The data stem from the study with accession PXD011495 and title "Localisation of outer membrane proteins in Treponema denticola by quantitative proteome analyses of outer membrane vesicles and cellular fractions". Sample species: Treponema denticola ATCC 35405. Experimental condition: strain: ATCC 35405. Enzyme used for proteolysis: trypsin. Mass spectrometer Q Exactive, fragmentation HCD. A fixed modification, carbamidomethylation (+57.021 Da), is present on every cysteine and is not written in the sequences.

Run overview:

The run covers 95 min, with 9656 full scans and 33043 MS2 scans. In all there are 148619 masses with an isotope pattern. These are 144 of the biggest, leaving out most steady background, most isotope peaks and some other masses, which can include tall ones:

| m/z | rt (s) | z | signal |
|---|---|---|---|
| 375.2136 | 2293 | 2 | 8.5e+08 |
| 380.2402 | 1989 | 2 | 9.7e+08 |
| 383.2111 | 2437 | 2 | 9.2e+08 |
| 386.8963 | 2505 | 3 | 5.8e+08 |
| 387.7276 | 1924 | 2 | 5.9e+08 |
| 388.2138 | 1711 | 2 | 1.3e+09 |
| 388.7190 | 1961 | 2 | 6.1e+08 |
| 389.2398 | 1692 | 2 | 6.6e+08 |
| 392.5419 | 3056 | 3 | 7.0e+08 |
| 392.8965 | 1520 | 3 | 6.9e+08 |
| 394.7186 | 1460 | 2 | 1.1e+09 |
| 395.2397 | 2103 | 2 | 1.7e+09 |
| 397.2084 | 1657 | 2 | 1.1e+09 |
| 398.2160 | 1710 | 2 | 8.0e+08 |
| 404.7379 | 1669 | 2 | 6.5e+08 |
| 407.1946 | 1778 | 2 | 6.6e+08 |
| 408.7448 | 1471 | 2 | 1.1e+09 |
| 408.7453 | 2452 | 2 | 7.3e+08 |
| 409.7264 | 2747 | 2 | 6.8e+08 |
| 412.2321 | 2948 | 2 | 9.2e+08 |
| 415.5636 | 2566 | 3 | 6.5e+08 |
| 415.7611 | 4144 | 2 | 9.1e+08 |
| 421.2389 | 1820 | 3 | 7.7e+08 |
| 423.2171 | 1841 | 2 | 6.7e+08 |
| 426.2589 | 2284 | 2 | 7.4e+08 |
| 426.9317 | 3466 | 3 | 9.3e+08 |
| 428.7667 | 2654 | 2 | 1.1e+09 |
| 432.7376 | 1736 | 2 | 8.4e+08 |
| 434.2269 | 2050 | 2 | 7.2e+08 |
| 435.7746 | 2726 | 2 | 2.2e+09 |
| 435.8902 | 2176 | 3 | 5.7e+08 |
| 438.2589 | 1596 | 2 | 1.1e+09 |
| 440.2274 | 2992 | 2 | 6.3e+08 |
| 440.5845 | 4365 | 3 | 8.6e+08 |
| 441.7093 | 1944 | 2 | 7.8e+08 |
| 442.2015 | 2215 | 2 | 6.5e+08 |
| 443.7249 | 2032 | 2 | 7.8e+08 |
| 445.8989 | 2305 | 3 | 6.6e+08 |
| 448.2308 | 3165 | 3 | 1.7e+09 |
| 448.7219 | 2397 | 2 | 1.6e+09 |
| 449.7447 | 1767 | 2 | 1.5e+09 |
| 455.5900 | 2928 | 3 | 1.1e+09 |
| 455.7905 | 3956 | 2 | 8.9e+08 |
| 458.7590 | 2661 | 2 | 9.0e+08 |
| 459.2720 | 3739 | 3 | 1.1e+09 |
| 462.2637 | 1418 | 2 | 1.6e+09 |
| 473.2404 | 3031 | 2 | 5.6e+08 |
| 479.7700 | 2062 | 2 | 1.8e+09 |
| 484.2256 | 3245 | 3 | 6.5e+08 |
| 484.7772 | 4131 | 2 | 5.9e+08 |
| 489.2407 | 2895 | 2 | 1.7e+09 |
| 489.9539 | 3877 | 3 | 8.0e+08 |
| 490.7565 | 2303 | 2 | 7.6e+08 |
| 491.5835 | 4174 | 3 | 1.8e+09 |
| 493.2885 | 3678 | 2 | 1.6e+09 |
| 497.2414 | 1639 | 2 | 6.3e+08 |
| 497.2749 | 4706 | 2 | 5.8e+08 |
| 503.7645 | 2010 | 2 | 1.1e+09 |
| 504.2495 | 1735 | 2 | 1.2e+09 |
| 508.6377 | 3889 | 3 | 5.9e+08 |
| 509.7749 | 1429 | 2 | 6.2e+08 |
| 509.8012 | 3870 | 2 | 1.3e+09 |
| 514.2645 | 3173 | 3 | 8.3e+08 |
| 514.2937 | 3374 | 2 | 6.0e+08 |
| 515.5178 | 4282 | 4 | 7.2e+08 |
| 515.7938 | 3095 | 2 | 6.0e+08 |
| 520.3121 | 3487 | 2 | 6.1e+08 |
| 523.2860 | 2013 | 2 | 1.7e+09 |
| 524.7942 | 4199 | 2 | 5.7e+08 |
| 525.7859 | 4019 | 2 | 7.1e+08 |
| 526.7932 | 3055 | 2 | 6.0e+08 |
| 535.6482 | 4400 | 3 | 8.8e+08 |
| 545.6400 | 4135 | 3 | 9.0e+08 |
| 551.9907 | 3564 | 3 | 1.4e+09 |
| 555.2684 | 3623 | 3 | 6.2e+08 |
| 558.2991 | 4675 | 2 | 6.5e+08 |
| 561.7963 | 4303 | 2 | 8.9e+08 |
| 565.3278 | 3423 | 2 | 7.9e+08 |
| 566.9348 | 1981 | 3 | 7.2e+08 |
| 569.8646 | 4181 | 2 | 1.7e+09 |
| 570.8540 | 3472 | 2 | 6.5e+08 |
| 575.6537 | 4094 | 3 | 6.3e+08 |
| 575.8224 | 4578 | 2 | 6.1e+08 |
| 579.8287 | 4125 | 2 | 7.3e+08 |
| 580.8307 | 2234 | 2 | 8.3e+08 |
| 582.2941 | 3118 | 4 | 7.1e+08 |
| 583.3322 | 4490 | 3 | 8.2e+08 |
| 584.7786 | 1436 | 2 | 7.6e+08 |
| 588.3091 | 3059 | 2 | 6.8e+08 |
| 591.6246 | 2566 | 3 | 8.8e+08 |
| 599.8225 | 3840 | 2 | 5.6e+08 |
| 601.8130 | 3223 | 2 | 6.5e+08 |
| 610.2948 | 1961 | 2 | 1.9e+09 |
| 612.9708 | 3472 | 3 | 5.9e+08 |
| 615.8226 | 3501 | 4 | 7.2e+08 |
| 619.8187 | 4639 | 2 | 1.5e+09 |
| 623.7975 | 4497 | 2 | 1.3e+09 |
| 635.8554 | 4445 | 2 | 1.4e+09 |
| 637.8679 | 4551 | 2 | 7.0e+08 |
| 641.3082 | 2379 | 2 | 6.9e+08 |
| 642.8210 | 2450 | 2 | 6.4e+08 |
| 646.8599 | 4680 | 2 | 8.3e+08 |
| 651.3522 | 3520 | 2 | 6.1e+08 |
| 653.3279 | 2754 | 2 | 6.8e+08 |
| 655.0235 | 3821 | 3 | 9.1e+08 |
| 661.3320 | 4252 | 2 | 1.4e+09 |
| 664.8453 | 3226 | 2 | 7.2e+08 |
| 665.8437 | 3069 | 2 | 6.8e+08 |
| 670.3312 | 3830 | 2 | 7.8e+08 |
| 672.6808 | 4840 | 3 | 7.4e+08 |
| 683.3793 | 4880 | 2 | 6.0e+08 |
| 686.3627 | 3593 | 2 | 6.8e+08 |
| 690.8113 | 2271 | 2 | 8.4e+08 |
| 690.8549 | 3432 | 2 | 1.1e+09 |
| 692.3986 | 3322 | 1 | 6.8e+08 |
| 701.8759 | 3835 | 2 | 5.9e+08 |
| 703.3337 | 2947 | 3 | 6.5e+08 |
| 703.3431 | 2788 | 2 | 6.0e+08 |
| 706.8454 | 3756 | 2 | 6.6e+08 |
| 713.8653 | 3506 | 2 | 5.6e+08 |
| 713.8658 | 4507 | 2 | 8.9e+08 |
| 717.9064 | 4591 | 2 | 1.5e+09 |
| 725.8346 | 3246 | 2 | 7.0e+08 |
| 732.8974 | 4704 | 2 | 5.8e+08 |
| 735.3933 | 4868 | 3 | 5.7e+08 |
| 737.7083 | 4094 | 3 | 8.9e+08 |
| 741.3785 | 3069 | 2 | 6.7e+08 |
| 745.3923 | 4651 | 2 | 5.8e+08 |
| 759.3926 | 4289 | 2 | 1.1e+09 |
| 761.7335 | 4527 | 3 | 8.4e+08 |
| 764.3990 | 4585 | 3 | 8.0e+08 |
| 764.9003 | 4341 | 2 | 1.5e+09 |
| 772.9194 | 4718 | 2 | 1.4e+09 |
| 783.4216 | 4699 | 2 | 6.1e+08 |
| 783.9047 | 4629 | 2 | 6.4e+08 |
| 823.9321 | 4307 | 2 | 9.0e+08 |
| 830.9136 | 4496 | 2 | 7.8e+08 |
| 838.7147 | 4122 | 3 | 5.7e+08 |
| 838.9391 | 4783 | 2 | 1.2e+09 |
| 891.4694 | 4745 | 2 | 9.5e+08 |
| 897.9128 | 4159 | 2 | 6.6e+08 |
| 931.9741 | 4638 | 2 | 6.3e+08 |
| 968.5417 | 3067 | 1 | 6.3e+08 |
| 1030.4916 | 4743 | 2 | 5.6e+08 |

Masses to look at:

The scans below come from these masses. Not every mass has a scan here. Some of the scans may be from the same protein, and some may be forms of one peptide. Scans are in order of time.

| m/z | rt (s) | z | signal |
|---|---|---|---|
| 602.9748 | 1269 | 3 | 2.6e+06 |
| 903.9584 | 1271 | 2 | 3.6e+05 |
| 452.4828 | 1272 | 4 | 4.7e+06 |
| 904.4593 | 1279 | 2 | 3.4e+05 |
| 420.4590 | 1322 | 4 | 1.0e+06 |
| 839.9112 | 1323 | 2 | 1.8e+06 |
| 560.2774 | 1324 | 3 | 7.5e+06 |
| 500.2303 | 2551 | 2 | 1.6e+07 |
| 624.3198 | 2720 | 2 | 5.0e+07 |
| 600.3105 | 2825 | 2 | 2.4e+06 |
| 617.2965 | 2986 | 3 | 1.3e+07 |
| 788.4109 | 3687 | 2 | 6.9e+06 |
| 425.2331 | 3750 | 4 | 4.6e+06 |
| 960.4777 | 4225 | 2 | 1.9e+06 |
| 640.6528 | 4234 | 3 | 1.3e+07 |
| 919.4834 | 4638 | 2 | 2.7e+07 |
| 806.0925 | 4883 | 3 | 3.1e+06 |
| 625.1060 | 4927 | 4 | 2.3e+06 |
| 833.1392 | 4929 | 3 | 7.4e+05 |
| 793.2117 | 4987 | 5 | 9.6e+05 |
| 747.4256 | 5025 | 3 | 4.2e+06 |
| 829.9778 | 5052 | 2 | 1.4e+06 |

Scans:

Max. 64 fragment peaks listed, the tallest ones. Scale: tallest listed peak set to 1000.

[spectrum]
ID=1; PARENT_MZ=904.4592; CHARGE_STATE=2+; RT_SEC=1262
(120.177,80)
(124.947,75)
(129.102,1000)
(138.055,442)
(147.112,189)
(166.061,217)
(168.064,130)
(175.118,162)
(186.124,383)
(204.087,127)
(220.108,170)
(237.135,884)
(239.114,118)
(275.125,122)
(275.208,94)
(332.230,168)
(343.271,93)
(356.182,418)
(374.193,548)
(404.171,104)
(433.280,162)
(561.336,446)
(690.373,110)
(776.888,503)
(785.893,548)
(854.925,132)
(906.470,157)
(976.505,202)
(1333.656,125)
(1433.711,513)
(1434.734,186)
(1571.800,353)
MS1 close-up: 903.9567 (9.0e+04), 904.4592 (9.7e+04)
Peptide: VHHTNEIAQSEGATGKK at M+1, probability 99%
From: Cysteine--tRNA ligase (cysS, Q73RJ6)
Peak identities: [(129.102, "y1-H2O"), (147.112, "y1"), (186.124, "internal GK"), (237.135, "b2"), (239.114, "internal HT"), (275.125, "internal HH"), (275.208, "y2"), (332.230, "y3"), (356.182, "b3-H2O"), (374.193, "b3"), (433.280, "y4"), (561.336, "y6"), (690.373, "y7"), (776.888, "y15-H2O^2"), (785.893, "y15^2"), (976.505, "y10"), (1433.711, "y14")]

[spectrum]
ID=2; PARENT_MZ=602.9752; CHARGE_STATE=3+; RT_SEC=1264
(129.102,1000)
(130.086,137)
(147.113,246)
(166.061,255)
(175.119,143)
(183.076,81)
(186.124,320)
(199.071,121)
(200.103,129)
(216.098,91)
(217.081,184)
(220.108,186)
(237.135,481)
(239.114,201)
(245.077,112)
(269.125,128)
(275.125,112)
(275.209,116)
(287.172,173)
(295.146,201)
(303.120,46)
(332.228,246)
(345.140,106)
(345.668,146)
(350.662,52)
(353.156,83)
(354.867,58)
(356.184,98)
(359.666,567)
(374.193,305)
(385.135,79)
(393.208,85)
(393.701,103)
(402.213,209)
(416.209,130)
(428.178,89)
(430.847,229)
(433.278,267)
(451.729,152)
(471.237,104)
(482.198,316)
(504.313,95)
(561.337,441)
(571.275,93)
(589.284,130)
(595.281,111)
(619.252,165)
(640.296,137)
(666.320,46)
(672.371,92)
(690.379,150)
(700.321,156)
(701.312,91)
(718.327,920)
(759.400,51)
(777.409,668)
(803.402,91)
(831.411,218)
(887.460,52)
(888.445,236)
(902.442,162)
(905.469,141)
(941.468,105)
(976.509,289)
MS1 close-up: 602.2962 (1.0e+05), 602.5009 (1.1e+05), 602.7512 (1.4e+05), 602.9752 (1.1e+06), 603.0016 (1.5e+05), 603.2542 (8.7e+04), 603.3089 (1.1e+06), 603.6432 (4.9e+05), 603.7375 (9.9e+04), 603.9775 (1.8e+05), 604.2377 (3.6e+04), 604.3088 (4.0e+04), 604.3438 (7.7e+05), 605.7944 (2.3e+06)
Peptide: VHHTNEIAQSEGATGKK, probability 99%
From: Cysteine--tRNA ligase (cysS, Q73RJ6)
Peak identities: [(129.102, "y1-H2O"), (130.086, "y1-NH3"), (147.113, "y1"), (186.124, "internal GK"), (199.071, "internal SE-H2O"), (200.103, "internal AQ"), (216.098, "internal TN"), (217.081, "internal SE"), (237.135, "b2"), (239.114, "internal HT"), (275.125, "internal HH"), (275.209, "y2"), (287.172, "internal TGK"), (295.146, "b5^2"), (332.228, "y3"), (345.140, "internal TNE"), (350.662, "b6-H2O^2"), (353.156, "internal HTN"), (356.184, "b3-H2O"), (359.666, "b6^2"), (374.193, "b3"), (416.209, "b7^2"), (433.278, "y4"), (451.729, "b8^2"), (482.198, "internal HTNE"), (504.313, "y5"), (561.337, "y6"), (571.275, "b5-H2O"), (589.284, "b5"), (672.371, "y7-H2O"), (690.379, "y7"), (700.321, "b6-H2O"), (718.327, "b6"), (759.400, "y8-H2O"), (777.409, "y8"), (831.411, "b7"), (887.460, "y9-H2O"), (888.445, "y9-NH3"), (902.442, "b8"), (905.469, "y9"), (976.509, "y10")]

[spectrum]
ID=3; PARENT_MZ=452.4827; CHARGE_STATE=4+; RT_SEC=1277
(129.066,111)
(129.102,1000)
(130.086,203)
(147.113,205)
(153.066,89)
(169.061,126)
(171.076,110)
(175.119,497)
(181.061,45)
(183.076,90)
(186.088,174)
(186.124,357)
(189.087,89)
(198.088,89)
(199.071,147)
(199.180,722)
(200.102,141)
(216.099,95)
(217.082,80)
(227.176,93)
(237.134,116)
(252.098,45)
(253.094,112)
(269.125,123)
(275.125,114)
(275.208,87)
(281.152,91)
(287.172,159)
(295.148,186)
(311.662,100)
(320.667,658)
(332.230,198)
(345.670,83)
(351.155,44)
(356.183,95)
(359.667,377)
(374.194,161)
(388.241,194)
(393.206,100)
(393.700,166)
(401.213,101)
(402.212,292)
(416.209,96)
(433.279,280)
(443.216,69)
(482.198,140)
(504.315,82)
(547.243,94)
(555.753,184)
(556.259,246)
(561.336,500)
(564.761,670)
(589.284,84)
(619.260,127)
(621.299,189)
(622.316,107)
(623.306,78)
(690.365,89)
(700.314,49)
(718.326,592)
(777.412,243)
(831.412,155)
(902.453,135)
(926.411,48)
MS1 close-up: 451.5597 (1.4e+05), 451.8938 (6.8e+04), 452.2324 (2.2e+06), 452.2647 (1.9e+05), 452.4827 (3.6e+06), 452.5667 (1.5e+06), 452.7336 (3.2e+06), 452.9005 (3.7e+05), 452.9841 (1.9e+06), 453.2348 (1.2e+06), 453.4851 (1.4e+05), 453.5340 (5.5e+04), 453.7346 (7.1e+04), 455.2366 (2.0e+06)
Same neutral mass as scan 2, in a different charge state and at about the same time. Recurring here: that scan's b8, y1, y2, y3, y4, y5, y6 and y8.
Peptide: VHHTNEIAQSEGATGKK, probability 99%
From: Cysteine--tRNA ligase (cysS, Q73RJ6)
Peak identities: [(129.102, "y1-H2O"), (130.086, "y1-NH3"), (147.113, "y1"), (237.134, "b2"), (275.208, "y2"), (287.172, "internal TGK"), (295.148, "b5^2"), (332.230, "y3"), (351.155, "b6-NH3^2"), (356.183, "b3-H2O"), (359.667, "b6^2"), (374.194, "b3"), (416.209, "b7^2"), (433.279, "y4"), (443.216, "b8-NH3^2"), (482.198, "internal HTNE"), (504.315, "y5"), (561.336, "y6"), (589.284, "b5"), (700.314, "b6-H2O"), (718.326, "b6"), (777.412, "y8"), (831.412, "b7"), (902.453, "b8")]

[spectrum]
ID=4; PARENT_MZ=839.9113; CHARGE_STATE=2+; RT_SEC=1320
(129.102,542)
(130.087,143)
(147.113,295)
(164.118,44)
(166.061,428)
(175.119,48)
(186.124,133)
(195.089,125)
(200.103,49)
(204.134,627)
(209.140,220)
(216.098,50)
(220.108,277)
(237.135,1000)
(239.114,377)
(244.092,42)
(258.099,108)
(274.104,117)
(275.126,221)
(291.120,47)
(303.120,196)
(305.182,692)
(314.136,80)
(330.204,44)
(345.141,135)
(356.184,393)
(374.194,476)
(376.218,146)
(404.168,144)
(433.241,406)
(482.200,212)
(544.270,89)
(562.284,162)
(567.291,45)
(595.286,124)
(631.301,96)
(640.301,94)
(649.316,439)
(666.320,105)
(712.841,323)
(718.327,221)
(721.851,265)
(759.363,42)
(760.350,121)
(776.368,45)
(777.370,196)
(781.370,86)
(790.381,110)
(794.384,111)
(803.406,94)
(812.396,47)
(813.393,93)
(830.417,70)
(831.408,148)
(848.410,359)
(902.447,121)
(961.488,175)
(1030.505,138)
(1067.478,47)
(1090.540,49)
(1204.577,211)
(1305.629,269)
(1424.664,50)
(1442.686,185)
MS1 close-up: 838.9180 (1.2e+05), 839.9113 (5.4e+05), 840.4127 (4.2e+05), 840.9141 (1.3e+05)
Compared with scan 3, the neutral mass is about 128.09 Da lighter. Recurring here: scan 3's b2, b3, b6, b7, b8 and y1. Moved by the same mass: that scan's y3 to 204.134 (y2 here), y4 to 305.182 (y3 here), y5 to 376.218 (y4 here), y6 to 433.241 (y5 here), y8 to 649.316 (y7 here).
Peptide: VHHTNEIAQSEGATGK, probability 99%
From: Cysteine--tRNA ligase (cysS, Q73RJ6)
Peak identities: [(129.102, "y1-H2O"), (130.087, "y1-NH3"), (147.113, "y1"), (186.124, "y2-H2O"), (200.103, "internal AQ"), (204.134, "y2"), (209.140, "a2"), (216.098, "internal TN"), (237.135, "b2"), (239.114, "internal HT"), (244.092, "internal NE"), (274.104, "internal SEG"), (275.126, "internal HH"), (305.182, "y3"), (345.141, "internal TNE"), (356.184, "b3-H2O"), (374.194, "b3"), (376.218, "y4"), (433.241, "y5"), (482.200, "internal HTNE"), (544.270, "y6-H2O"), (562.284, "y6"), (631.301, "y7-H2O"), (649.316, "y7"), (712.841, "y14-H2O^2"), (718.327, "b6"), (721.851, "y14^2"), (759.363, "y8-H2O"), (760.350, "y8-NH3"), (777.370, "y8"), (781.370, "y15-H2O^2"), (790.381, "y15^2"), (813.393, "b7-H2O"), (831.408, "b7"), (848.410, "y9"), (902.447, "b8"), (961.488, "y10"), (1030.505, "b9"), (1090.540, "y11"), (1204.577, "y12"), (1305.629, "y13"), (1424.664, "y14-H2O"), (1442.686, "y14")]

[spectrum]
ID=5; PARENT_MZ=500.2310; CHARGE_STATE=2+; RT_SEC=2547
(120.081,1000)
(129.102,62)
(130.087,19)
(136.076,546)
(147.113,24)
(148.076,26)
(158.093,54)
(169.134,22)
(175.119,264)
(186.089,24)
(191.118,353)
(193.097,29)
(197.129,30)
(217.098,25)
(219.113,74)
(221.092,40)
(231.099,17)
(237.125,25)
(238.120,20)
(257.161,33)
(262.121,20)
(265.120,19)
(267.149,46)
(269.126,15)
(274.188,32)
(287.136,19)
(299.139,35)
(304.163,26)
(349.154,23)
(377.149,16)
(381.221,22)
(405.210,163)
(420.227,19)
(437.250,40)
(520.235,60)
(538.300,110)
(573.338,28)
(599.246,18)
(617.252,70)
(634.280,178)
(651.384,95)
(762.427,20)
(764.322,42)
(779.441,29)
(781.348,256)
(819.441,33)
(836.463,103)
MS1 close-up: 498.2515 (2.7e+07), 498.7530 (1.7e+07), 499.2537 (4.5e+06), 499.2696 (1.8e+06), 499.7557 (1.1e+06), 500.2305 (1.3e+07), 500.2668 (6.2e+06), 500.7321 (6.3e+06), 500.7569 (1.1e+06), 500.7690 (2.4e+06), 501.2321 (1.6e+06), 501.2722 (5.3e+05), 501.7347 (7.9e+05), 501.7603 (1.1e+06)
Peptide: AFFNDTER, probability 99%
From: Cysteine--tRNA ligase (cysS, Q73RJ6)
Peak identities: [(120.081, "imm F"), (158.093, "y1-NH3"), (175.119, "y1"), (191.118, "a2"), (219.113, "b2"), (231.099, "internal TE"), (262.121, "internal FN"), (287.136, "y2-NH3"), (304.163, "y2"), (377.149, "internal FND"), (405.210, "y3"), (520.235, "y4"), (617.252, "y5-NH3"), (634.280, "y5"), (764.322, "y6-NH3"), (781.348, "y6")]
Probable second peptide in the scan: YGQLTYVR, charge 2, m/z 500.27; its peaks: b2 221.092, y2 274.188, b3 349.154, y3 437.250, y4 538.300, y5 651.384, y6 779.441, y7 836.463

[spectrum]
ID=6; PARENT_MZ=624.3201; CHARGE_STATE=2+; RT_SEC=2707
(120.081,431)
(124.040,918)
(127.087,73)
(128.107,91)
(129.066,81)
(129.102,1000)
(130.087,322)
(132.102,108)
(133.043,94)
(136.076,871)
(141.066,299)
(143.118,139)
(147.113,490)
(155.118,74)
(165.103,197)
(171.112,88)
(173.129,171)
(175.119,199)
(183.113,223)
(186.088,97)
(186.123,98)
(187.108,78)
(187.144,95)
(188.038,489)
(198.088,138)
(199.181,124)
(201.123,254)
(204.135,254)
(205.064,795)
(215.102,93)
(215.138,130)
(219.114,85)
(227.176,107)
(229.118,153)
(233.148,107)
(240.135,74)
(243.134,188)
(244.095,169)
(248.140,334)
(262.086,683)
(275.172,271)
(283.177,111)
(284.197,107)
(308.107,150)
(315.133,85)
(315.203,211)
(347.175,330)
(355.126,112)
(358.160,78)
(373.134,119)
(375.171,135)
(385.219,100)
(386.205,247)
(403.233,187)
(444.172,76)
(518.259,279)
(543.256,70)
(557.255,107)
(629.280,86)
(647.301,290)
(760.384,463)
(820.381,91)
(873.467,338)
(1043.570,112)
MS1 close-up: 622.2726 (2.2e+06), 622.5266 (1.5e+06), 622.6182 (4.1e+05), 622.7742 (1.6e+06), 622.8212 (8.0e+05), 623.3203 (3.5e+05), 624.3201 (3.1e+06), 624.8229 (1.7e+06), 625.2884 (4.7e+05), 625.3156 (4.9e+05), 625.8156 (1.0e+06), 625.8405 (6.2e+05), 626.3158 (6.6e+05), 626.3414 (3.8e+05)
Peptide: GM[+15.9949]GIILEDQAGK, probability 99%
From: Cysteine--tRNA ligase (cysS, Q73RJ6)
Peak identities: [(129.102, "y1-H2O"), (130.087, "y1-NH3"), (141.066, "b2-CH4SO"), (147.113, "y1"), (186.123, "y2-H2O"), (187.108, "y2-NH3"), (198.088, "b3-CH4SO"), (204.135, "y2"), (205.064, "b2"), (262.086, "b3"), (275.172, "y3"), (284.197, "internal GII"), (315.133, "internal DQA"), (347.175, "a4"), (355.126, "internal EDQ-H2O"), (358.160, "internal LED"), (373.134, "internal EDQ"), (375.171, "b4"), (385.219, "y4-H2O"), (386.205, "y4-NH3"), (403.233, "y4"), (444.172, "internal EDQA"), (518.259, "y5"), (647.301, "y6"), (760.384, "y7"), (873.467, "y8"), (1043.570, "y10")]

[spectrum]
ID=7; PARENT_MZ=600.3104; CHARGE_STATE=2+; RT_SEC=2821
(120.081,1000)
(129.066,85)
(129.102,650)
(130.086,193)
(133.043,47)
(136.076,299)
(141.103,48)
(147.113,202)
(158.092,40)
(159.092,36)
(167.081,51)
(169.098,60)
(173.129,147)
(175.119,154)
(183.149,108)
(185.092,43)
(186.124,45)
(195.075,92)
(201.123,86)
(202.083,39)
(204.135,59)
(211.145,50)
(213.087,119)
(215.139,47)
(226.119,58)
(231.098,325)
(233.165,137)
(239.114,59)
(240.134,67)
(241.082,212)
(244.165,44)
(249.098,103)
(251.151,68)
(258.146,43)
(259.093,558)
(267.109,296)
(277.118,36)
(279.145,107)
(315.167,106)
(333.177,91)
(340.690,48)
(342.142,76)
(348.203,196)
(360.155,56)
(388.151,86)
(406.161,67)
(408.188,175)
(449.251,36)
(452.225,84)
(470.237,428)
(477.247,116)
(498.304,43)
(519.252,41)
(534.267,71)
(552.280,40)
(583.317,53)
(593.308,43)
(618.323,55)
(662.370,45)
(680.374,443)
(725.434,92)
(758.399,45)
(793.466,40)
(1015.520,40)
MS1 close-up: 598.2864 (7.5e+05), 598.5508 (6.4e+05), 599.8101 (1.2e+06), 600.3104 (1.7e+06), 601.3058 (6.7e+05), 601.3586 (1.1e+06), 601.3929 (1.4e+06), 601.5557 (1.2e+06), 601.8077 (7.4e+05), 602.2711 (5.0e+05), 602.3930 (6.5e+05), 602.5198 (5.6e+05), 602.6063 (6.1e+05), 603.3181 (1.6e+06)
Peptide: EEFIPIHEGK at M+1, probability 99%
From: Cysteine--tRNA ligase (cysS, Q73RJ6)
Peak identities: [(120.081, "imm F"), (129.102, "y1-H2O"), (130.086, "y1-NH3"), (147.113, "y1"), (183.149, "internal IP-CO"), (186.124, "y2-H2O"), (204.135, "y2"), (211.145, "internal IP"), (231.098, "a2"), (239.114, "internal HE-CO"), (241.082, "b2-H2O"), (249.098, "internal HE-H2O"), (251.151, "internal IH"), (259.093, "b2"), (267.109, "internal HE"), (277.118, "internal EF"), (315.167, "y3-H2O"), (333.177, "y3"), (340.690, "y6^2"), (348.203, "internal PIH"), (388.151, "b3-H2O"), (406.161, "b3"), (452.225, "y4-H2O"), (470.237, "y4"), (477.247, "internal PIHE"), (534.267, "internal PIHEG"), (583.317, "y5"), (680.374, "y6")]

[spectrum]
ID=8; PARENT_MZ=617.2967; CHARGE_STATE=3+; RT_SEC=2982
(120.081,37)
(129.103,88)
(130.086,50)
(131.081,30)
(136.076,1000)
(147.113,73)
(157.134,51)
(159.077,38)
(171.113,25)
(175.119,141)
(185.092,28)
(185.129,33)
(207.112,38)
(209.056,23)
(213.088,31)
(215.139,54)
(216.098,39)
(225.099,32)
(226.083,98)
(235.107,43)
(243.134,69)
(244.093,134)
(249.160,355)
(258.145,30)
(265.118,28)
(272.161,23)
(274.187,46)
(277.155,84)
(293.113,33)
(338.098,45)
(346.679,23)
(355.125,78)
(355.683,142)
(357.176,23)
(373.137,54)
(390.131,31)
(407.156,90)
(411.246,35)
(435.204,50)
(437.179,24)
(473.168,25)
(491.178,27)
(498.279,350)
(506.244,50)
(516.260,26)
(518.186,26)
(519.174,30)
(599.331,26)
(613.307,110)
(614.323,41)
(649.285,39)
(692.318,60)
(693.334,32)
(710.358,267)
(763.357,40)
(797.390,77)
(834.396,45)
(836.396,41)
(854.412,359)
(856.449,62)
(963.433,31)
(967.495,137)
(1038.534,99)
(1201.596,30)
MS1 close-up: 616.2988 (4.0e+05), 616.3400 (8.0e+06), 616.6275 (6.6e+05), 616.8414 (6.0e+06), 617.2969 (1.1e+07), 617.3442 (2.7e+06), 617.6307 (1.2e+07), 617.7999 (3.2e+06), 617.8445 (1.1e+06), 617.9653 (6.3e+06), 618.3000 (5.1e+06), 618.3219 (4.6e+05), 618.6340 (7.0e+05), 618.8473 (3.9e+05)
Peptide: YLENEYALGSPDSHVR, probability 99%
From: Lipoprotein, putative (TDE_1577, Q73MD2)
Peak identities: [(136.076, "imm Y"), (157.134, "internal AL-CO"), (171.113, "internal LG"), (175.119, "y1"), (185.092, "internal SP"), (185.129, "internal AL"), (207.112, "internal YA-CO"), (213.088, "internal PD"), (215.139, "internal LE-CO"), (216.098, "internal EN-CO"), (225.099, "internal SH"), (226.083, "internal EN-H2O"), (235.107, "internal YA"), (243.134, "internal LE"), (244.093, "internal EN"), (249.160, "a2"), (258.145, "internal LGS"), (265.118, "internal EY-CO"), (274.187, "y2"), (277.155, "b2"), (293.113, "internal EY"), (346.679, "y6-H2O^2"), (355.125, "internal ENE-H2O"), (355.683, "y6^2"), (357.176, "internal LEN"), (373.137, "internal ENE"), (407.156, "internal NEY"), (411.246, "y3"), (437.179, "internal PDSH"), (498.279, "y4"), (613.307, "y5"), (649.285, "b5"), (693.334, "y6-NH3"), (710.358, "y6"), (797.390, "y7"), (836.396, "y8-H2O"), (854.412, "y8"), (967.495, "y9"), (1038.534, "y10"), (1201.596, "y11")]
Probable second peptide in the scan: SALEAAWACQK, charge 2, m/z 617.80; its peaks: y1 147.113, b2 159.077, b3 272.161, y3 435.204, y5 692.318, y6 763.357, y7 834.396, y8 963.433

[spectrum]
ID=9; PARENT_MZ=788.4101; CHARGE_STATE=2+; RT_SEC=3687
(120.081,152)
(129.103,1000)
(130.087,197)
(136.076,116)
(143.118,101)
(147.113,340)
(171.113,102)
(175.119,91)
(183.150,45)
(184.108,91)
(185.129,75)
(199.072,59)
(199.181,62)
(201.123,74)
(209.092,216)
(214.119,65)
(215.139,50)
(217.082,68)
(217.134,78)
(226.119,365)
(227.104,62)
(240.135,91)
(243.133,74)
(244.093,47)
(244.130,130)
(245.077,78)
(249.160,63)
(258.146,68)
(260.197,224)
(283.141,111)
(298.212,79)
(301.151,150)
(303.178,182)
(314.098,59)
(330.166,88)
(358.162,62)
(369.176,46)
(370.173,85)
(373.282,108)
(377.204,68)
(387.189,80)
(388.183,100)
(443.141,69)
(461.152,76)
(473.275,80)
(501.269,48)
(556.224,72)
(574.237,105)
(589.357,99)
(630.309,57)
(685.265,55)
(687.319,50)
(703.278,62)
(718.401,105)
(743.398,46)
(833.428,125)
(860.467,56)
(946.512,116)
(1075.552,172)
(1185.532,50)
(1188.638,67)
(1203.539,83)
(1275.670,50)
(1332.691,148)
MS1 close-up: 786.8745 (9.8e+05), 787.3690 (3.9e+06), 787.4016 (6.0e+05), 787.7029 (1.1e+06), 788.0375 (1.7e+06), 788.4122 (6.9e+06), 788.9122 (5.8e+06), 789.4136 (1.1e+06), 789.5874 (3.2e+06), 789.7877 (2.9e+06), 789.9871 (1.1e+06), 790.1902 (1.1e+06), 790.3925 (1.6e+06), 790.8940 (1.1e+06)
Peptide: DKGSIEIDESEILK, probability 99%
From: Cysteine--tRNA ligase (cysS, Q73RJ6)
Peak identities: [(129.103, "y1-H2O"), (130.087, "y1-NH3"), (147.113, "y1"), (199.072, "internal ES-H2O"), (201.123, "internal SI"), (215.139, "internal IE-CO"), (217.082, "internal ES"), (226.119, "b2-H2O"), (227.104, "b2-NH3"), (240.135, "internal GSI-H2O"), (243.133, "internal IE"), (244.130, "b2"), (245.077, "internal DE"), (258.146, "internal GSI"), (260.197, "y2"), (283.141, "b3-H2O"), (301.151, "b3"), (330.166, "internal SIE"), (358.162, "internal EID"), (370.173, "b4-H2O"), (373.282, "y3"), (387.189, "internal GSIE"), (388.183, "b4"), (461.152, "internal DESE"), (473.275, "a5"), (501.269, "b5"), (589.357, "y5"), (630.309, "b6"), (718.401, "y6"), (743.398, "b7"), (833.428, "y7"), (946.512, "y8"), (1075.552, "y9"), (1185.532, "b11-H2O"), (1188.638, "y10"), (1203.539, "b11"), (1275.670, "y11"), (1332.691, "y12")]

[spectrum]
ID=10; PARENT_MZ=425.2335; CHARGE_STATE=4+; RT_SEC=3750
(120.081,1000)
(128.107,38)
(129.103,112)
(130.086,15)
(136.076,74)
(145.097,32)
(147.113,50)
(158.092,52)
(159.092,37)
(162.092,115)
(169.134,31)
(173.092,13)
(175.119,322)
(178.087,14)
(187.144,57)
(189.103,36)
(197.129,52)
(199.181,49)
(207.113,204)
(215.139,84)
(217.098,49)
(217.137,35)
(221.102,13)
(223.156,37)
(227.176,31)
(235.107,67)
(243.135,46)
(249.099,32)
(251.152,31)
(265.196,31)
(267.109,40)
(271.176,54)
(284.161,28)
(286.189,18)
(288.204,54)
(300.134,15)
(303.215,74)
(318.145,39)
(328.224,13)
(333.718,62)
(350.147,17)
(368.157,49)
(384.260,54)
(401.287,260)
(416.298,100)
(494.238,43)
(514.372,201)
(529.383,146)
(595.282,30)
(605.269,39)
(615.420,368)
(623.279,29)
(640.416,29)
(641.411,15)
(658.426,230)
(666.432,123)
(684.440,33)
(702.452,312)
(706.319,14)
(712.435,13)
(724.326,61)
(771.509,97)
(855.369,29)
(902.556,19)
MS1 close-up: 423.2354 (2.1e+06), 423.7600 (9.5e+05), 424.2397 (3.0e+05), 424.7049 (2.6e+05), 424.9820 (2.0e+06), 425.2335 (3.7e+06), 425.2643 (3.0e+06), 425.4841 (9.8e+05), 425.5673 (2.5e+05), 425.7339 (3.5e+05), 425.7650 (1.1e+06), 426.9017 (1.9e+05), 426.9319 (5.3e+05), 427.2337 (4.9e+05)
Peptide: ATEHINEMIELIKR at M+1, probability 99%
From: Cysteine--tRNA ligase (cysS, Q73RJ6)
Peak identities: [(145.097, "a2"), (158.092, "y1-NH3"), (173.092, "b2"), (175.119, "y1"), (265.196, "y4^2"), (286.189, "y2-NH3"), (303.215, "y2"), (350.147, "internal TEH-H2O"), (368.157, "internal TEH"), (416.298, "y3"), (494.238, "internal EHIN"), (529.383, "y4"), (640.416, "y5-H2O"), (658.426, "y5"), (771.509, "y6"), (902.556, "y7")]

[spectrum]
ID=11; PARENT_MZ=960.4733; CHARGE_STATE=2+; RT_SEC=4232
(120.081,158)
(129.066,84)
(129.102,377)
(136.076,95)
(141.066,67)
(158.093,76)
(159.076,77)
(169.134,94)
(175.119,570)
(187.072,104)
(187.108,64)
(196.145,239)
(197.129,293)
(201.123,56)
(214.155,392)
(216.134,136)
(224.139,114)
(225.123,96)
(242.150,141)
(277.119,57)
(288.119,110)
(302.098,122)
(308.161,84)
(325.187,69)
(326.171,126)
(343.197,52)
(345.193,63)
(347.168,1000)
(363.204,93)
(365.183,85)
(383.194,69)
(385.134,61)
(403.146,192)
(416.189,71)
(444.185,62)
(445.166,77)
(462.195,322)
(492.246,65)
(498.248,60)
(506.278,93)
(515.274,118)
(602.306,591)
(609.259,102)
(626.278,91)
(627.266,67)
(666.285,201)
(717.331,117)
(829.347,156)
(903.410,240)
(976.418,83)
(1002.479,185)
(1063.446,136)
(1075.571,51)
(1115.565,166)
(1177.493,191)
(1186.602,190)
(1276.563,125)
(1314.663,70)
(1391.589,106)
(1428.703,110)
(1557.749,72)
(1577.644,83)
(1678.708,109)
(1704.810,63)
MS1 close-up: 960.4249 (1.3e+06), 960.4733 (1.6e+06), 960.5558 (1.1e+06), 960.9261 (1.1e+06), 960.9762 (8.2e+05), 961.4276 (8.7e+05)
Peptide: SKFENQALVWDSPWGR, probability 99%
From: Cysteine--tRNA ligase (cysS, Q73RJ6)
Peak identities: [(120.081, "imm F"), (158.093, "y1-NH3"), (175.119, "y1"), (216.134, "b2"), (345.193, "b3-H2O"), (363.204, "b3"), (492.246, "b4"), (498.248, "y4-NH3"), (515.274, "y4"), (602.306, "y5"), (717.331, "y6"), (903.410, "y7"), (1002.479, "y8"), (1115.565, "y9"), (1186.602, "y10"), (1314.663, "y11"), (1428.703, "y12"), (1557.749, "y13"), (1704.810, "y14")]
Probable second peptide in the scan: QLTGEDVNSFYGFDGDR, charge 2, m/z 960.43; its peaks: b2 242.150, b3 343.197, y3 347.168, y4 462.195, y5 609.259, y6 666.285, y7 829.347, y8 976.418, y9 1063.446, y10 1177.493, y11 1276.563, y12 1391.589, y14 1577.644, y15 1678.708

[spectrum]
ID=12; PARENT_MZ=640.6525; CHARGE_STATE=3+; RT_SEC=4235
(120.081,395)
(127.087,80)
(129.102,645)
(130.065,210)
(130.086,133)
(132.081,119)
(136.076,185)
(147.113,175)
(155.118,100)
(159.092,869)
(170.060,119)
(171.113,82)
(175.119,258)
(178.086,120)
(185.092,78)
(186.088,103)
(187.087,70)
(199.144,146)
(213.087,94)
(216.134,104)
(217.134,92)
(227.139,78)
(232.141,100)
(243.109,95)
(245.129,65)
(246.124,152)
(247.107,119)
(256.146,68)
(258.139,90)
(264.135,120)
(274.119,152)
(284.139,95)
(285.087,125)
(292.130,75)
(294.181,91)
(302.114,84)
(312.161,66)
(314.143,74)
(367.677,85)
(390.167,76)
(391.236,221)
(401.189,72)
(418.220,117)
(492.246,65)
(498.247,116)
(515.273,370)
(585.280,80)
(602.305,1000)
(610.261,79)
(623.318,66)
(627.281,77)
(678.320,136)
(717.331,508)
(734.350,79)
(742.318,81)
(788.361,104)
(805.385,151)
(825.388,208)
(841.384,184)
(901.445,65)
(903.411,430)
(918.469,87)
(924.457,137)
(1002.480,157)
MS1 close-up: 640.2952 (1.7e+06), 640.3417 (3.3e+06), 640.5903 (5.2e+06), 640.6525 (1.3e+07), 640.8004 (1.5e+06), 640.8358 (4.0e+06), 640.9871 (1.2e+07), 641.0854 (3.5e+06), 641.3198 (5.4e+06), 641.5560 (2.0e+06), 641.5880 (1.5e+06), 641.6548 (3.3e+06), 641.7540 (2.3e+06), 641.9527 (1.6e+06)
Same neutral mass as scan 11, in a different charge state and at about the same time. Shared peaks include that scan's b2, b4, y1, y4, y5, y6, y7 and y8.
Peptide: SKFENQALVWDSPWGR, probability 98%
From: Cysteine--tRNA ligase (cysS, Q73RJ6)
Peak identities: [(120.081, "imm F"), (159.092, "imm W"), (175.119, "y1"), (185.092, "internal SP"), (216.134, "b2"), (232.141, "y2"), (243.109, "internal NQ"), (256.146, "internal PW-CO"), (258.139, "y4^2"), (274.119, "internal WD-CO"), (284.139, "internal PW"), (302.114, "internal WD"), (367.677, "b6^2"), (418.220, "y3"), (492.246, "b4"), (498.247, "y4-NH3"), (515.273, "y4"), (585.280, "y5-NH3"), (602.305, "y5"), (717.331, "y6"), (734.350, "b6"), (788.361, "b7-NH3"), (805.385, "b7"), (901.445, "b8-NH3"), (903.411, "y7"), (918.469, "b8"), (1002.480, "y8")]

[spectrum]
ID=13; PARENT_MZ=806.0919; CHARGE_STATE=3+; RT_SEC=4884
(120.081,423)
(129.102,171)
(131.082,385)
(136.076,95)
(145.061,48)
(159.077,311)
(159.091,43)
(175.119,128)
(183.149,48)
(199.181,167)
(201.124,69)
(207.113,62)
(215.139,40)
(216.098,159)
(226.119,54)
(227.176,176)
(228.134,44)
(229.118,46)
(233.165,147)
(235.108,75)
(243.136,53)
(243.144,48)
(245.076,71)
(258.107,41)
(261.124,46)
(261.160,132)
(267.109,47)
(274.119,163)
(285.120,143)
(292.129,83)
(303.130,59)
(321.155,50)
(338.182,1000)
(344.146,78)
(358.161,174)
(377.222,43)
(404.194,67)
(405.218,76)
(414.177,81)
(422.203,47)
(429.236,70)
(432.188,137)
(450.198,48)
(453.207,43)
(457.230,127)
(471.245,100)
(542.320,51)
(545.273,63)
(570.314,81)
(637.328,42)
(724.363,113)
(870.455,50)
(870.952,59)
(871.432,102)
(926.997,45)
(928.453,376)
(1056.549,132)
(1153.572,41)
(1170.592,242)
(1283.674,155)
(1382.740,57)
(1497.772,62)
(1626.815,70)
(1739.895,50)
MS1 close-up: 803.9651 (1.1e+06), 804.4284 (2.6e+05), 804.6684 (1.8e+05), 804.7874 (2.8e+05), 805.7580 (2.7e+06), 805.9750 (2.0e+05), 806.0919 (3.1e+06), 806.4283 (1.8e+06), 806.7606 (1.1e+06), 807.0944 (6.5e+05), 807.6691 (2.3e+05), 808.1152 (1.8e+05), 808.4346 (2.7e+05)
Peptide: SAGSFIILEDVINKGFSALDYR at M+1, probability 99%
From: Cysteine--tRNA ligase (cysS, Q73RJ6)
Peak identities: [(120.081, "imm F"), (131.082, "a2"), (136.076, "imm Y"), (145.061, "internal GS"), (159.077, "b2"), (175.119, "y1"), (199.181, "internal II-CO"), (201.124, "internal LD-CO"), (207.113, "internal SF-CO"), (215.139, "internal LE-CO"), (216.098, "b3"), (227.176, "internal II"), (228.134, "internal IN"), (229.118, "internal LD"), (233.165, "internal FI-CO"), (235.108, "internal SF"), (243.136, "internal LE"), (243.144, "internal NK"), (245.076, "internal ED"), (261.160, "internal FI"), (274.119, "internal GSF-H2O"), (285.120, "b4-H2O"), (292.129, "internal GSF"), (303.130, "b4"), (321.155, "y2-NH3"), (338.182, "y2"), (344.146, "internal EDV"), (358.161, "internal LED"), (422.203, "a5"), (432.188, "b5-H2O"), (450.198, "b5"), (453.207, "y3"), (457.230, "internal LEDV"), (471.245, "internal ILED"), (545.273, "b6-H2O"), (637.328, "y5"), (724.363, "y6"), (870.455, "y15^2"), (870.952, "y15^2 isotope"), (871.432, "y7"), (926.997, "y16^2"), (928.453, "y8"), (1056.549, "y9"), (1153.572, "y10-NH3"), (1170.592, "y10"), (1283.674, "y11"), (1382.740, "y12"), (1497.772, "y13"), (1626.815, "y14"), (1739.895, "y15")]

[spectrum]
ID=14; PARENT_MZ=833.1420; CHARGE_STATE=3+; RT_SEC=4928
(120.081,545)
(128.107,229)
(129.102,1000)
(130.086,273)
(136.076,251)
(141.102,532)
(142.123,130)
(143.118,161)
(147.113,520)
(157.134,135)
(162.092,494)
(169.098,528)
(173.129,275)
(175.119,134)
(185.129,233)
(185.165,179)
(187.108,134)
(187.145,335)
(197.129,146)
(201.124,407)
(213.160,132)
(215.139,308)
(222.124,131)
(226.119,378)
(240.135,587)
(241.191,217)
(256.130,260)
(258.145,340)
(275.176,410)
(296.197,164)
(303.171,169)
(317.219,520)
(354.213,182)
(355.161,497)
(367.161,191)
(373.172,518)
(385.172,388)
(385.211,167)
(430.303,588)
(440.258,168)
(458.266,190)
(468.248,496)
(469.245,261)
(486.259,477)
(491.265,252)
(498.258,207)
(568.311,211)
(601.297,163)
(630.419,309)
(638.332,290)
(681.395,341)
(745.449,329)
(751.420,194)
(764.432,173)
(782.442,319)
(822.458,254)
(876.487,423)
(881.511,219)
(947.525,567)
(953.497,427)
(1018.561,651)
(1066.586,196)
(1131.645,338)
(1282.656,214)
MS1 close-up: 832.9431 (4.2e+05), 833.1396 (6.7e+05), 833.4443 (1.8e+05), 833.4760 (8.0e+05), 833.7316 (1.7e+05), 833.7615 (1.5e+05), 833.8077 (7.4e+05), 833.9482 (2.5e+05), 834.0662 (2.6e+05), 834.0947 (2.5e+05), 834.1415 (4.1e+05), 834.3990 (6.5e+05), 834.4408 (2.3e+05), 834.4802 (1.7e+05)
Peptide: EKDIPQKDVLTVLAAMDSILGIK, probability 90%
From: Cysteine--tRNA ligase (cysS, Q73RJ6)
Peak identities: [(129.102, "y1-H2O"), (130.086, "y1-NH3"), (147.113, "y1"), (240.135, "b2-H2O"), (258.145, "b2"), (317.219, "y3"), (354.213, "internal PQK"), (355.161, "b3-H2O"), (373.172, "b3"), (430.303, "y4"), (468.248, "b4-H2O"), (469.245, "internal PQKD"), (486.259, "b4"), (568.311, "internal PQKDV"), (630.419, "y6"), (681.395, "internal PQKDVL"), (745.449, "y7"), (876.487, "y8"), (947.525, "y9"), (1018.561, "y10"), (1131.645, "y11")]

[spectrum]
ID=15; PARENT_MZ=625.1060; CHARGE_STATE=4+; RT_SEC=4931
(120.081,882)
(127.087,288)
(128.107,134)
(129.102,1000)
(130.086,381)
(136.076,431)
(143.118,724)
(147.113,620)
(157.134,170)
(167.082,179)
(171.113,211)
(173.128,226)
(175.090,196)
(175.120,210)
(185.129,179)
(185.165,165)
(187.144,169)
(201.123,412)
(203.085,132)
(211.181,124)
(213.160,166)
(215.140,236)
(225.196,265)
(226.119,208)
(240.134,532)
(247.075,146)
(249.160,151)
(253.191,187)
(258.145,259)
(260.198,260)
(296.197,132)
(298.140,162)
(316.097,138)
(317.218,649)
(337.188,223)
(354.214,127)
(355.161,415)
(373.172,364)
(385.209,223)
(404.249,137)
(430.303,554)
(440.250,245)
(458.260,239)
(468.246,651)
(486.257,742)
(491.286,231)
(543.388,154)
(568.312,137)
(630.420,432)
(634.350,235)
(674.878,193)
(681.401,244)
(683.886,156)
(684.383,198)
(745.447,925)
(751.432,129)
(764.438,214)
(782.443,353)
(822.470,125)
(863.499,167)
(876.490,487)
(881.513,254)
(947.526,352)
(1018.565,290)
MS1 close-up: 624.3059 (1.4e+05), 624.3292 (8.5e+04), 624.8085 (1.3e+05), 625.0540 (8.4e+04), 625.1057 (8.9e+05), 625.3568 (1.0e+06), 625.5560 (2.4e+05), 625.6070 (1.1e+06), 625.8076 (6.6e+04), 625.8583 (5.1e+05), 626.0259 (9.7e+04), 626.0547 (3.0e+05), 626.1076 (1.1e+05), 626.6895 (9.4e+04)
Same neutral mass as scan 14, at another charge and at about the same time. Shared peaks include that scan's y1, y3, y4, y6, y7, y8, y9 and y10.
Peptide: EKDIPQKDVLTVLAAMDSILGIK, probability 99%
From: Cysteine--tRNA ligase (cysS, Q73RJ6)
Peak identities: [(129.102, "y1-H2O"), (130.086, "y1-NH3"), (143.118, "internal LG-CO"), (147.113, "y1"), (157.134, "internal LA-CO"), (171.113, "internal LG"), (173.128, "internal TV-CO"), (175.090, "internal AM-CO"), (185.129, "internal LA"), (185.165, "internal VL-CO"), (187.144, "internal LT-CO"), (201.123, "internal TV"), (203.085, "internal AM"), (213.160, "internal VL"), (215.140, "internal LT"), (226.119, "internal PQ"), (240.134, "b2-H2O"), (247.075, "internal MD"), (258.145, "b2"), (260.198, "y2"), (317.218, "y3"), (354.214, "internal PQK"), (355.161, "b3-H2O"), (373.172, "b3"), (430.303, "y4"), (458.260, "a4"), (468.246, "b4-H2O"), (486.257, "b4"), (543.388, "y5"), (568.312, "internal PQKDV"), (630.420, "y6"), (634.350, "b11^2"), (674.878, "b12-H2O^2"), (683.886, "b12^2"), (684.383, "b12^2 isotope"), (745.447, "y7"), (876.490, "y8"), (947.526, "y9"), (1018.565, "y10")]

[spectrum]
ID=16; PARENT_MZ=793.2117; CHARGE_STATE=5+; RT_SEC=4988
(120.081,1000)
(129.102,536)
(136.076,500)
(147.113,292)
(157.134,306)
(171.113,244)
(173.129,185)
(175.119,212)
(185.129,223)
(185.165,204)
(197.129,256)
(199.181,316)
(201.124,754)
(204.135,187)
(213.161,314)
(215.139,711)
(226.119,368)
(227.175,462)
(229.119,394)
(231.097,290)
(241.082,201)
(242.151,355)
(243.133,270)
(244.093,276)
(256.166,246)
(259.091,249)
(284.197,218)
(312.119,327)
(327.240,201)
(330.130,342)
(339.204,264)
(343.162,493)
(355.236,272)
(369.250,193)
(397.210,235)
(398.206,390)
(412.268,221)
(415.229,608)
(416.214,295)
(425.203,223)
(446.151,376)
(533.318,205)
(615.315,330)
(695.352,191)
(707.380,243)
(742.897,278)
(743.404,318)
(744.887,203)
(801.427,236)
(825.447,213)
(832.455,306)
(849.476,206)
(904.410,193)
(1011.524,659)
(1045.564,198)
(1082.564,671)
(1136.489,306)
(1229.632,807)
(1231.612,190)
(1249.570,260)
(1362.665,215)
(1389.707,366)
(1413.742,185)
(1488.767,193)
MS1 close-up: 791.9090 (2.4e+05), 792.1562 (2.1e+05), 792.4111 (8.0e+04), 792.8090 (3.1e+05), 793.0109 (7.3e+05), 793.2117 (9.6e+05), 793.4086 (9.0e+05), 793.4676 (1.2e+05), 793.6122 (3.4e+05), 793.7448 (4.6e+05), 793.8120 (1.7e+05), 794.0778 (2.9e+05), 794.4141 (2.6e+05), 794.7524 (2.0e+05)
Peptide: EIMNEEKDFLISDNEVMLLLVAAIFAGEDINAHKK at M+2, probability 90%
From: Lipoprotein, putative (TDE_1577, Q73MD2)
Peak identities: [(120.081, "imm F"), (129.102, "y1-H2O"), (147.113, "y1"), (215.139, "a2"), (242.151, "y4^2"), (243.133, "b2"), (256.166, "internal AAI"), (284.197, "internal LVA"), (343.162, "internal NEV"), (355.236, "internal LVAA"), (412.268, "y3"), (446.151, "internal SDNE"), (615.315, "y11^2"), (707.380, "y13^2"), (742.897, "y14^2"), (743.404, "y14^2 isotope"), (825.447, "y7"), (904.410, "b15^2"), (1011.524, "y9"), (1082.564, "y10"), (1136.489, "b9"), (1229.632, "y11"), (1249.570, "b10"), (1362.665, "b11"), (1413.742, "y13")]

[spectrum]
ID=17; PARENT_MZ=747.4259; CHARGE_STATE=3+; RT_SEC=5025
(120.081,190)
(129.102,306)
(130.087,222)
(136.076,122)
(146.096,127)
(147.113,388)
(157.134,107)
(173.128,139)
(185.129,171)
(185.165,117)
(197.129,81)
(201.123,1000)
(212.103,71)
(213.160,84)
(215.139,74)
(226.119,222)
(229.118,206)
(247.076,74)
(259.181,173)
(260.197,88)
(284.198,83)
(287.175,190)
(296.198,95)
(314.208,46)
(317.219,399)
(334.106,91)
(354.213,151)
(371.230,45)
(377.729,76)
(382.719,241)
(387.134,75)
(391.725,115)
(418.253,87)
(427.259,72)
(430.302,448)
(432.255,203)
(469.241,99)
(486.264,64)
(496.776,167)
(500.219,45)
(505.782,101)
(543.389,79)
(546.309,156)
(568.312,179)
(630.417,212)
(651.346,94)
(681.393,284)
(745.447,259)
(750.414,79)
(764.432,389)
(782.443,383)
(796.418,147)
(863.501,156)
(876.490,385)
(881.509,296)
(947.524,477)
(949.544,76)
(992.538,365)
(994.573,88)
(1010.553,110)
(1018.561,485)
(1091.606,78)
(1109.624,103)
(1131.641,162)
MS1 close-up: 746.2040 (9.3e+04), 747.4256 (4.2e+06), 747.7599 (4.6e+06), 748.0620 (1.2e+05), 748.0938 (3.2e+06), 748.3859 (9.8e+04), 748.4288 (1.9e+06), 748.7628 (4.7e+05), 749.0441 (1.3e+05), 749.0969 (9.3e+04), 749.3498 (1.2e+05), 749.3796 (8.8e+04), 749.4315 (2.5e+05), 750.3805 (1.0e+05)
Relative to scan 15, this peptide measures about 257.14 Da lighter. Shared peaks include scan 15's y3, y4, y5, y6, y7, y8, y9 and y10. Moved by the same mass, divided by the ion's charge: scan 15's b4 to 229.118 (b2 here), b11^2 to 505.782 (b9^2 here).
Peptide: DIPQKDVLTVLAAMDSILGIK, probability 98%
From: Cysteine--tRNA ligase (cysS, Q73RJ6)
Peak identities: [(129.102, "y1-H2O"), (130.087, "y1-NH3"), (147.113, "y1"), (157.134, "internal LA-CO"), (185.129, "internal LA"), (185.165, "internal VL-CO"), (197.129, "internal LT-H2O"), (201.123, "a2"), (213.160, "internal VL"), (215.139, "internal LT"), (226.119, "internal PQ"), (229.118, "b2"), (247.076, "internal MD"), (260.197, "y2"), (284.198, "internal VLA"), (296.198, "internal VLT-H2O"), (314.208, "internal VLT"), (317.219, "y3"), (334.106, "internal MDS"), (354.213, "internal PQK"), (371.230, "internal SILG"), (430.302, "y4"), (469.241, "internal PQKD"), (496.776, "b9-H2O^2"), (505.782, "b9^2"), (543.389, "y5"), (546.309, "b10-H2O^2"), (568.312, "internal PQKDV"), (630.417, "y6"), (681.393, "internal PQKDVL"), (745.447, "y7"), (796.418, "b7"), (876.490, "y8"), (947.524, "y9"), (949.544, "y18-NH3^2"), (992.538, "b9-H2O"), (1010.553, "b9"), (1018.561, "y10"), (1091.606, "b10-H2O"), (1109.624, "b10"), (1131.641, "y11")]

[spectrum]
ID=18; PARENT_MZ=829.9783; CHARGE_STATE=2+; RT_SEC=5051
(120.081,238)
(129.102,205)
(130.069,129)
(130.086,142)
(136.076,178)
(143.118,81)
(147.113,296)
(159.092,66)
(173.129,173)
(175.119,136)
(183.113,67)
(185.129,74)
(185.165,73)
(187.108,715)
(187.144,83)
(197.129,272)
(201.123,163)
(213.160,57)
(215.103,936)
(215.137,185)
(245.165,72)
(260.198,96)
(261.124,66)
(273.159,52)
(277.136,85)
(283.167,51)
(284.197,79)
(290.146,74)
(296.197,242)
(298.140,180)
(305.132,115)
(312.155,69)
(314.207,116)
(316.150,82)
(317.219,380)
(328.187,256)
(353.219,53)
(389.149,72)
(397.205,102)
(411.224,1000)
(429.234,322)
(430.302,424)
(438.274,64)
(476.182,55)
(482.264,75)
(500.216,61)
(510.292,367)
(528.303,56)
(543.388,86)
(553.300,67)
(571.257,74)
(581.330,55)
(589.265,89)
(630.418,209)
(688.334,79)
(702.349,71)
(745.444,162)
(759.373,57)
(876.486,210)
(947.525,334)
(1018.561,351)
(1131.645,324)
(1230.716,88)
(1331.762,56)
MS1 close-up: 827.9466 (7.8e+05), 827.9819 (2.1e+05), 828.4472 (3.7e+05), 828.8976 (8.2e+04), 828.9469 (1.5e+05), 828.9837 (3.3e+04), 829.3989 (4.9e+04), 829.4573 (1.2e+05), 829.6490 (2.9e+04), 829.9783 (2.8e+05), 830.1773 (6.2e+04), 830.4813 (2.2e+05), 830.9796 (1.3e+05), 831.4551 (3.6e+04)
Against scan 17, this peptide measures about 581.31 Da lighter. Recurring here: that scan's y4, y5, y6, y7, y8, y9, y10 and y11. Moved by the same mass: scan 17's b7 to 215.103 (b2 here), b9 to 429.234 (b4 here), b10 to 528.303 (b5 here).
Peptide: DVLTVLAAMDSILGIK, probability 99%
From: Cysteine--tRNA ligase (cysS, Q73RJ6)
Peak identities: [(129.102, "y1-H2O"), (130.086, "y1-NH3"), (147.113, "y1"), (173.129, "internal TV-CO"), (183.113, "internal TV-H2O"), (185.129, "internal LA"), (185.165, "internal VL-CO"), (187.108, "a2"), (201.123, "internal TV"), (213.160, "internal VL"), (215.103, "b2"), (260.198, "y2"), (284.197, "internal VLA"), (296.197, "internal VLT-H2O"), (298.140, "internal DSI-H2O"), (314.207, "internal VLT"), (316.150, "internal DSI"), (317.219, "y3"), (328.187, "b3"), (389.149, "internal AAMD"), (411.224, "b4-H2O"), (429.234, "b4"), (430.302, "y4"), (510.292, "b5-H2O"), (528.303, "b5"), (543.388, "y5"), (630.418, "y6"), (745.444, "y7"), (876.486, "y8"), (947.525, "y9"), (1018.561, "y10"), (1131.645, "y11"), (1230.716, "y12"), (1331.762, "y13")]

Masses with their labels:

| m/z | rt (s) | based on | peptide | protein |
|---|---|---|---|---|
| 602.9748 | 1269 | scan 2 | VHHTNEIAQSEGATGKK | cysS |
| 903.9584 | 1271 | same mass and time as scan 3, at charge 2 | VHHTNEIAQSEGATGKK | cysS |
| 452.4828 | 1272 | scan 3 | VHHTNEIAQSEGATGKK | cysS |
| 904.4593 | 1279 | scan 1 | VHHTNEIAQSEGATGKK at M+1 | cysS |
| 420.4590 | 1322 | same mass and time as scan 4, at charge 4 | VHHTNEIAQSEGATGK | cysS |
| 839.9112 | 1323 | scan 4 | VHHTNEIAQSEGATGK | cysS |
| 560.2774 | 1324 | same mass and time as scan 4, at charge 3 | VHHTNEIAQSEGATGK | cysS |
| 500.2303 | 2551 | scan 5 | AFFNDTER | cysS |
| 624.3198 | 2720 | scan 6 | GM[+15.9949]GIILEDQAGK | cysS |
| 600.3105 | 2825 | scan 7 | EEFIPIHEGK at M+1 | cysS |
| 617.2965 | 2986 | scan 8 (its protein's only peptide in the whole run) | YLENEYALGSPDSHVR | Lipoprotein, putative (Q73MD2) (rests on one peptide) |
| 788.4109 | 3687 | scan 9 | DKGSIEIDESEILK | cysS |
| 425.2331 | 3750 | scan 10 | ATEHINEMIELIKR at M+1 | cysS |
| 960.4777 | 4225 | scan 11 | SKFENQALVWDSPWGR | cysS |
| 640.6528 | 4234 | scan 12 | SKFENQALVWDSPWGR | cysS |
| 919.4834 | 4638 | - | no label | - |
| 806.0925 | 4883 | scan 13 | SAGSFIILEDVINKGFSALDYR at M+1 | cysS |
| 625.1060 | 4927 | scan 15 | EKDIPQKDVLTVLAAMDSILGIK | cysS |
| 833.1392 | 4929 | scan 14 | EKDIPQKDVLTVLAAMDSILGIK | cysS |
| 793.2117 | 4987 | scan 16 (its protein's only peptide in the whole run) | EIMNEEKDFLISDNEVMLLLVAAIFAGEDINAHKK at M+2 | Lipoprotein, putative (Q73MD2) (rests on one peptide) |
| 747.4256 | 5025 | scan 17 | DIPQKDVLTVLAAMDSILGIK | cysS |
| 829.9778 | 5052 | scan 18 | DVLTVLAAMDSILGIK | cysS |

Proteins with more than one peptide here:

- Scans 1, 2, 3, 4, 5, 6, 7, 9, 10, 11, 12, 13, 14, 15, 17 and 18: 12 peptides of Cysteine--tRNA ligase (cysS, Q73RJ6). These scans cover residues 14-23, 106-113, 125-138, 198-213, 246-262, 283-304, 403-425, 436-449 and 475-486 of its 492 residues.
- Scans 8 and 16: 2 peptides of Lipoprotein, putative (TDE_1577, Q73MD2). These scans cover residues 63-78 and 161-195 of its 285 residues.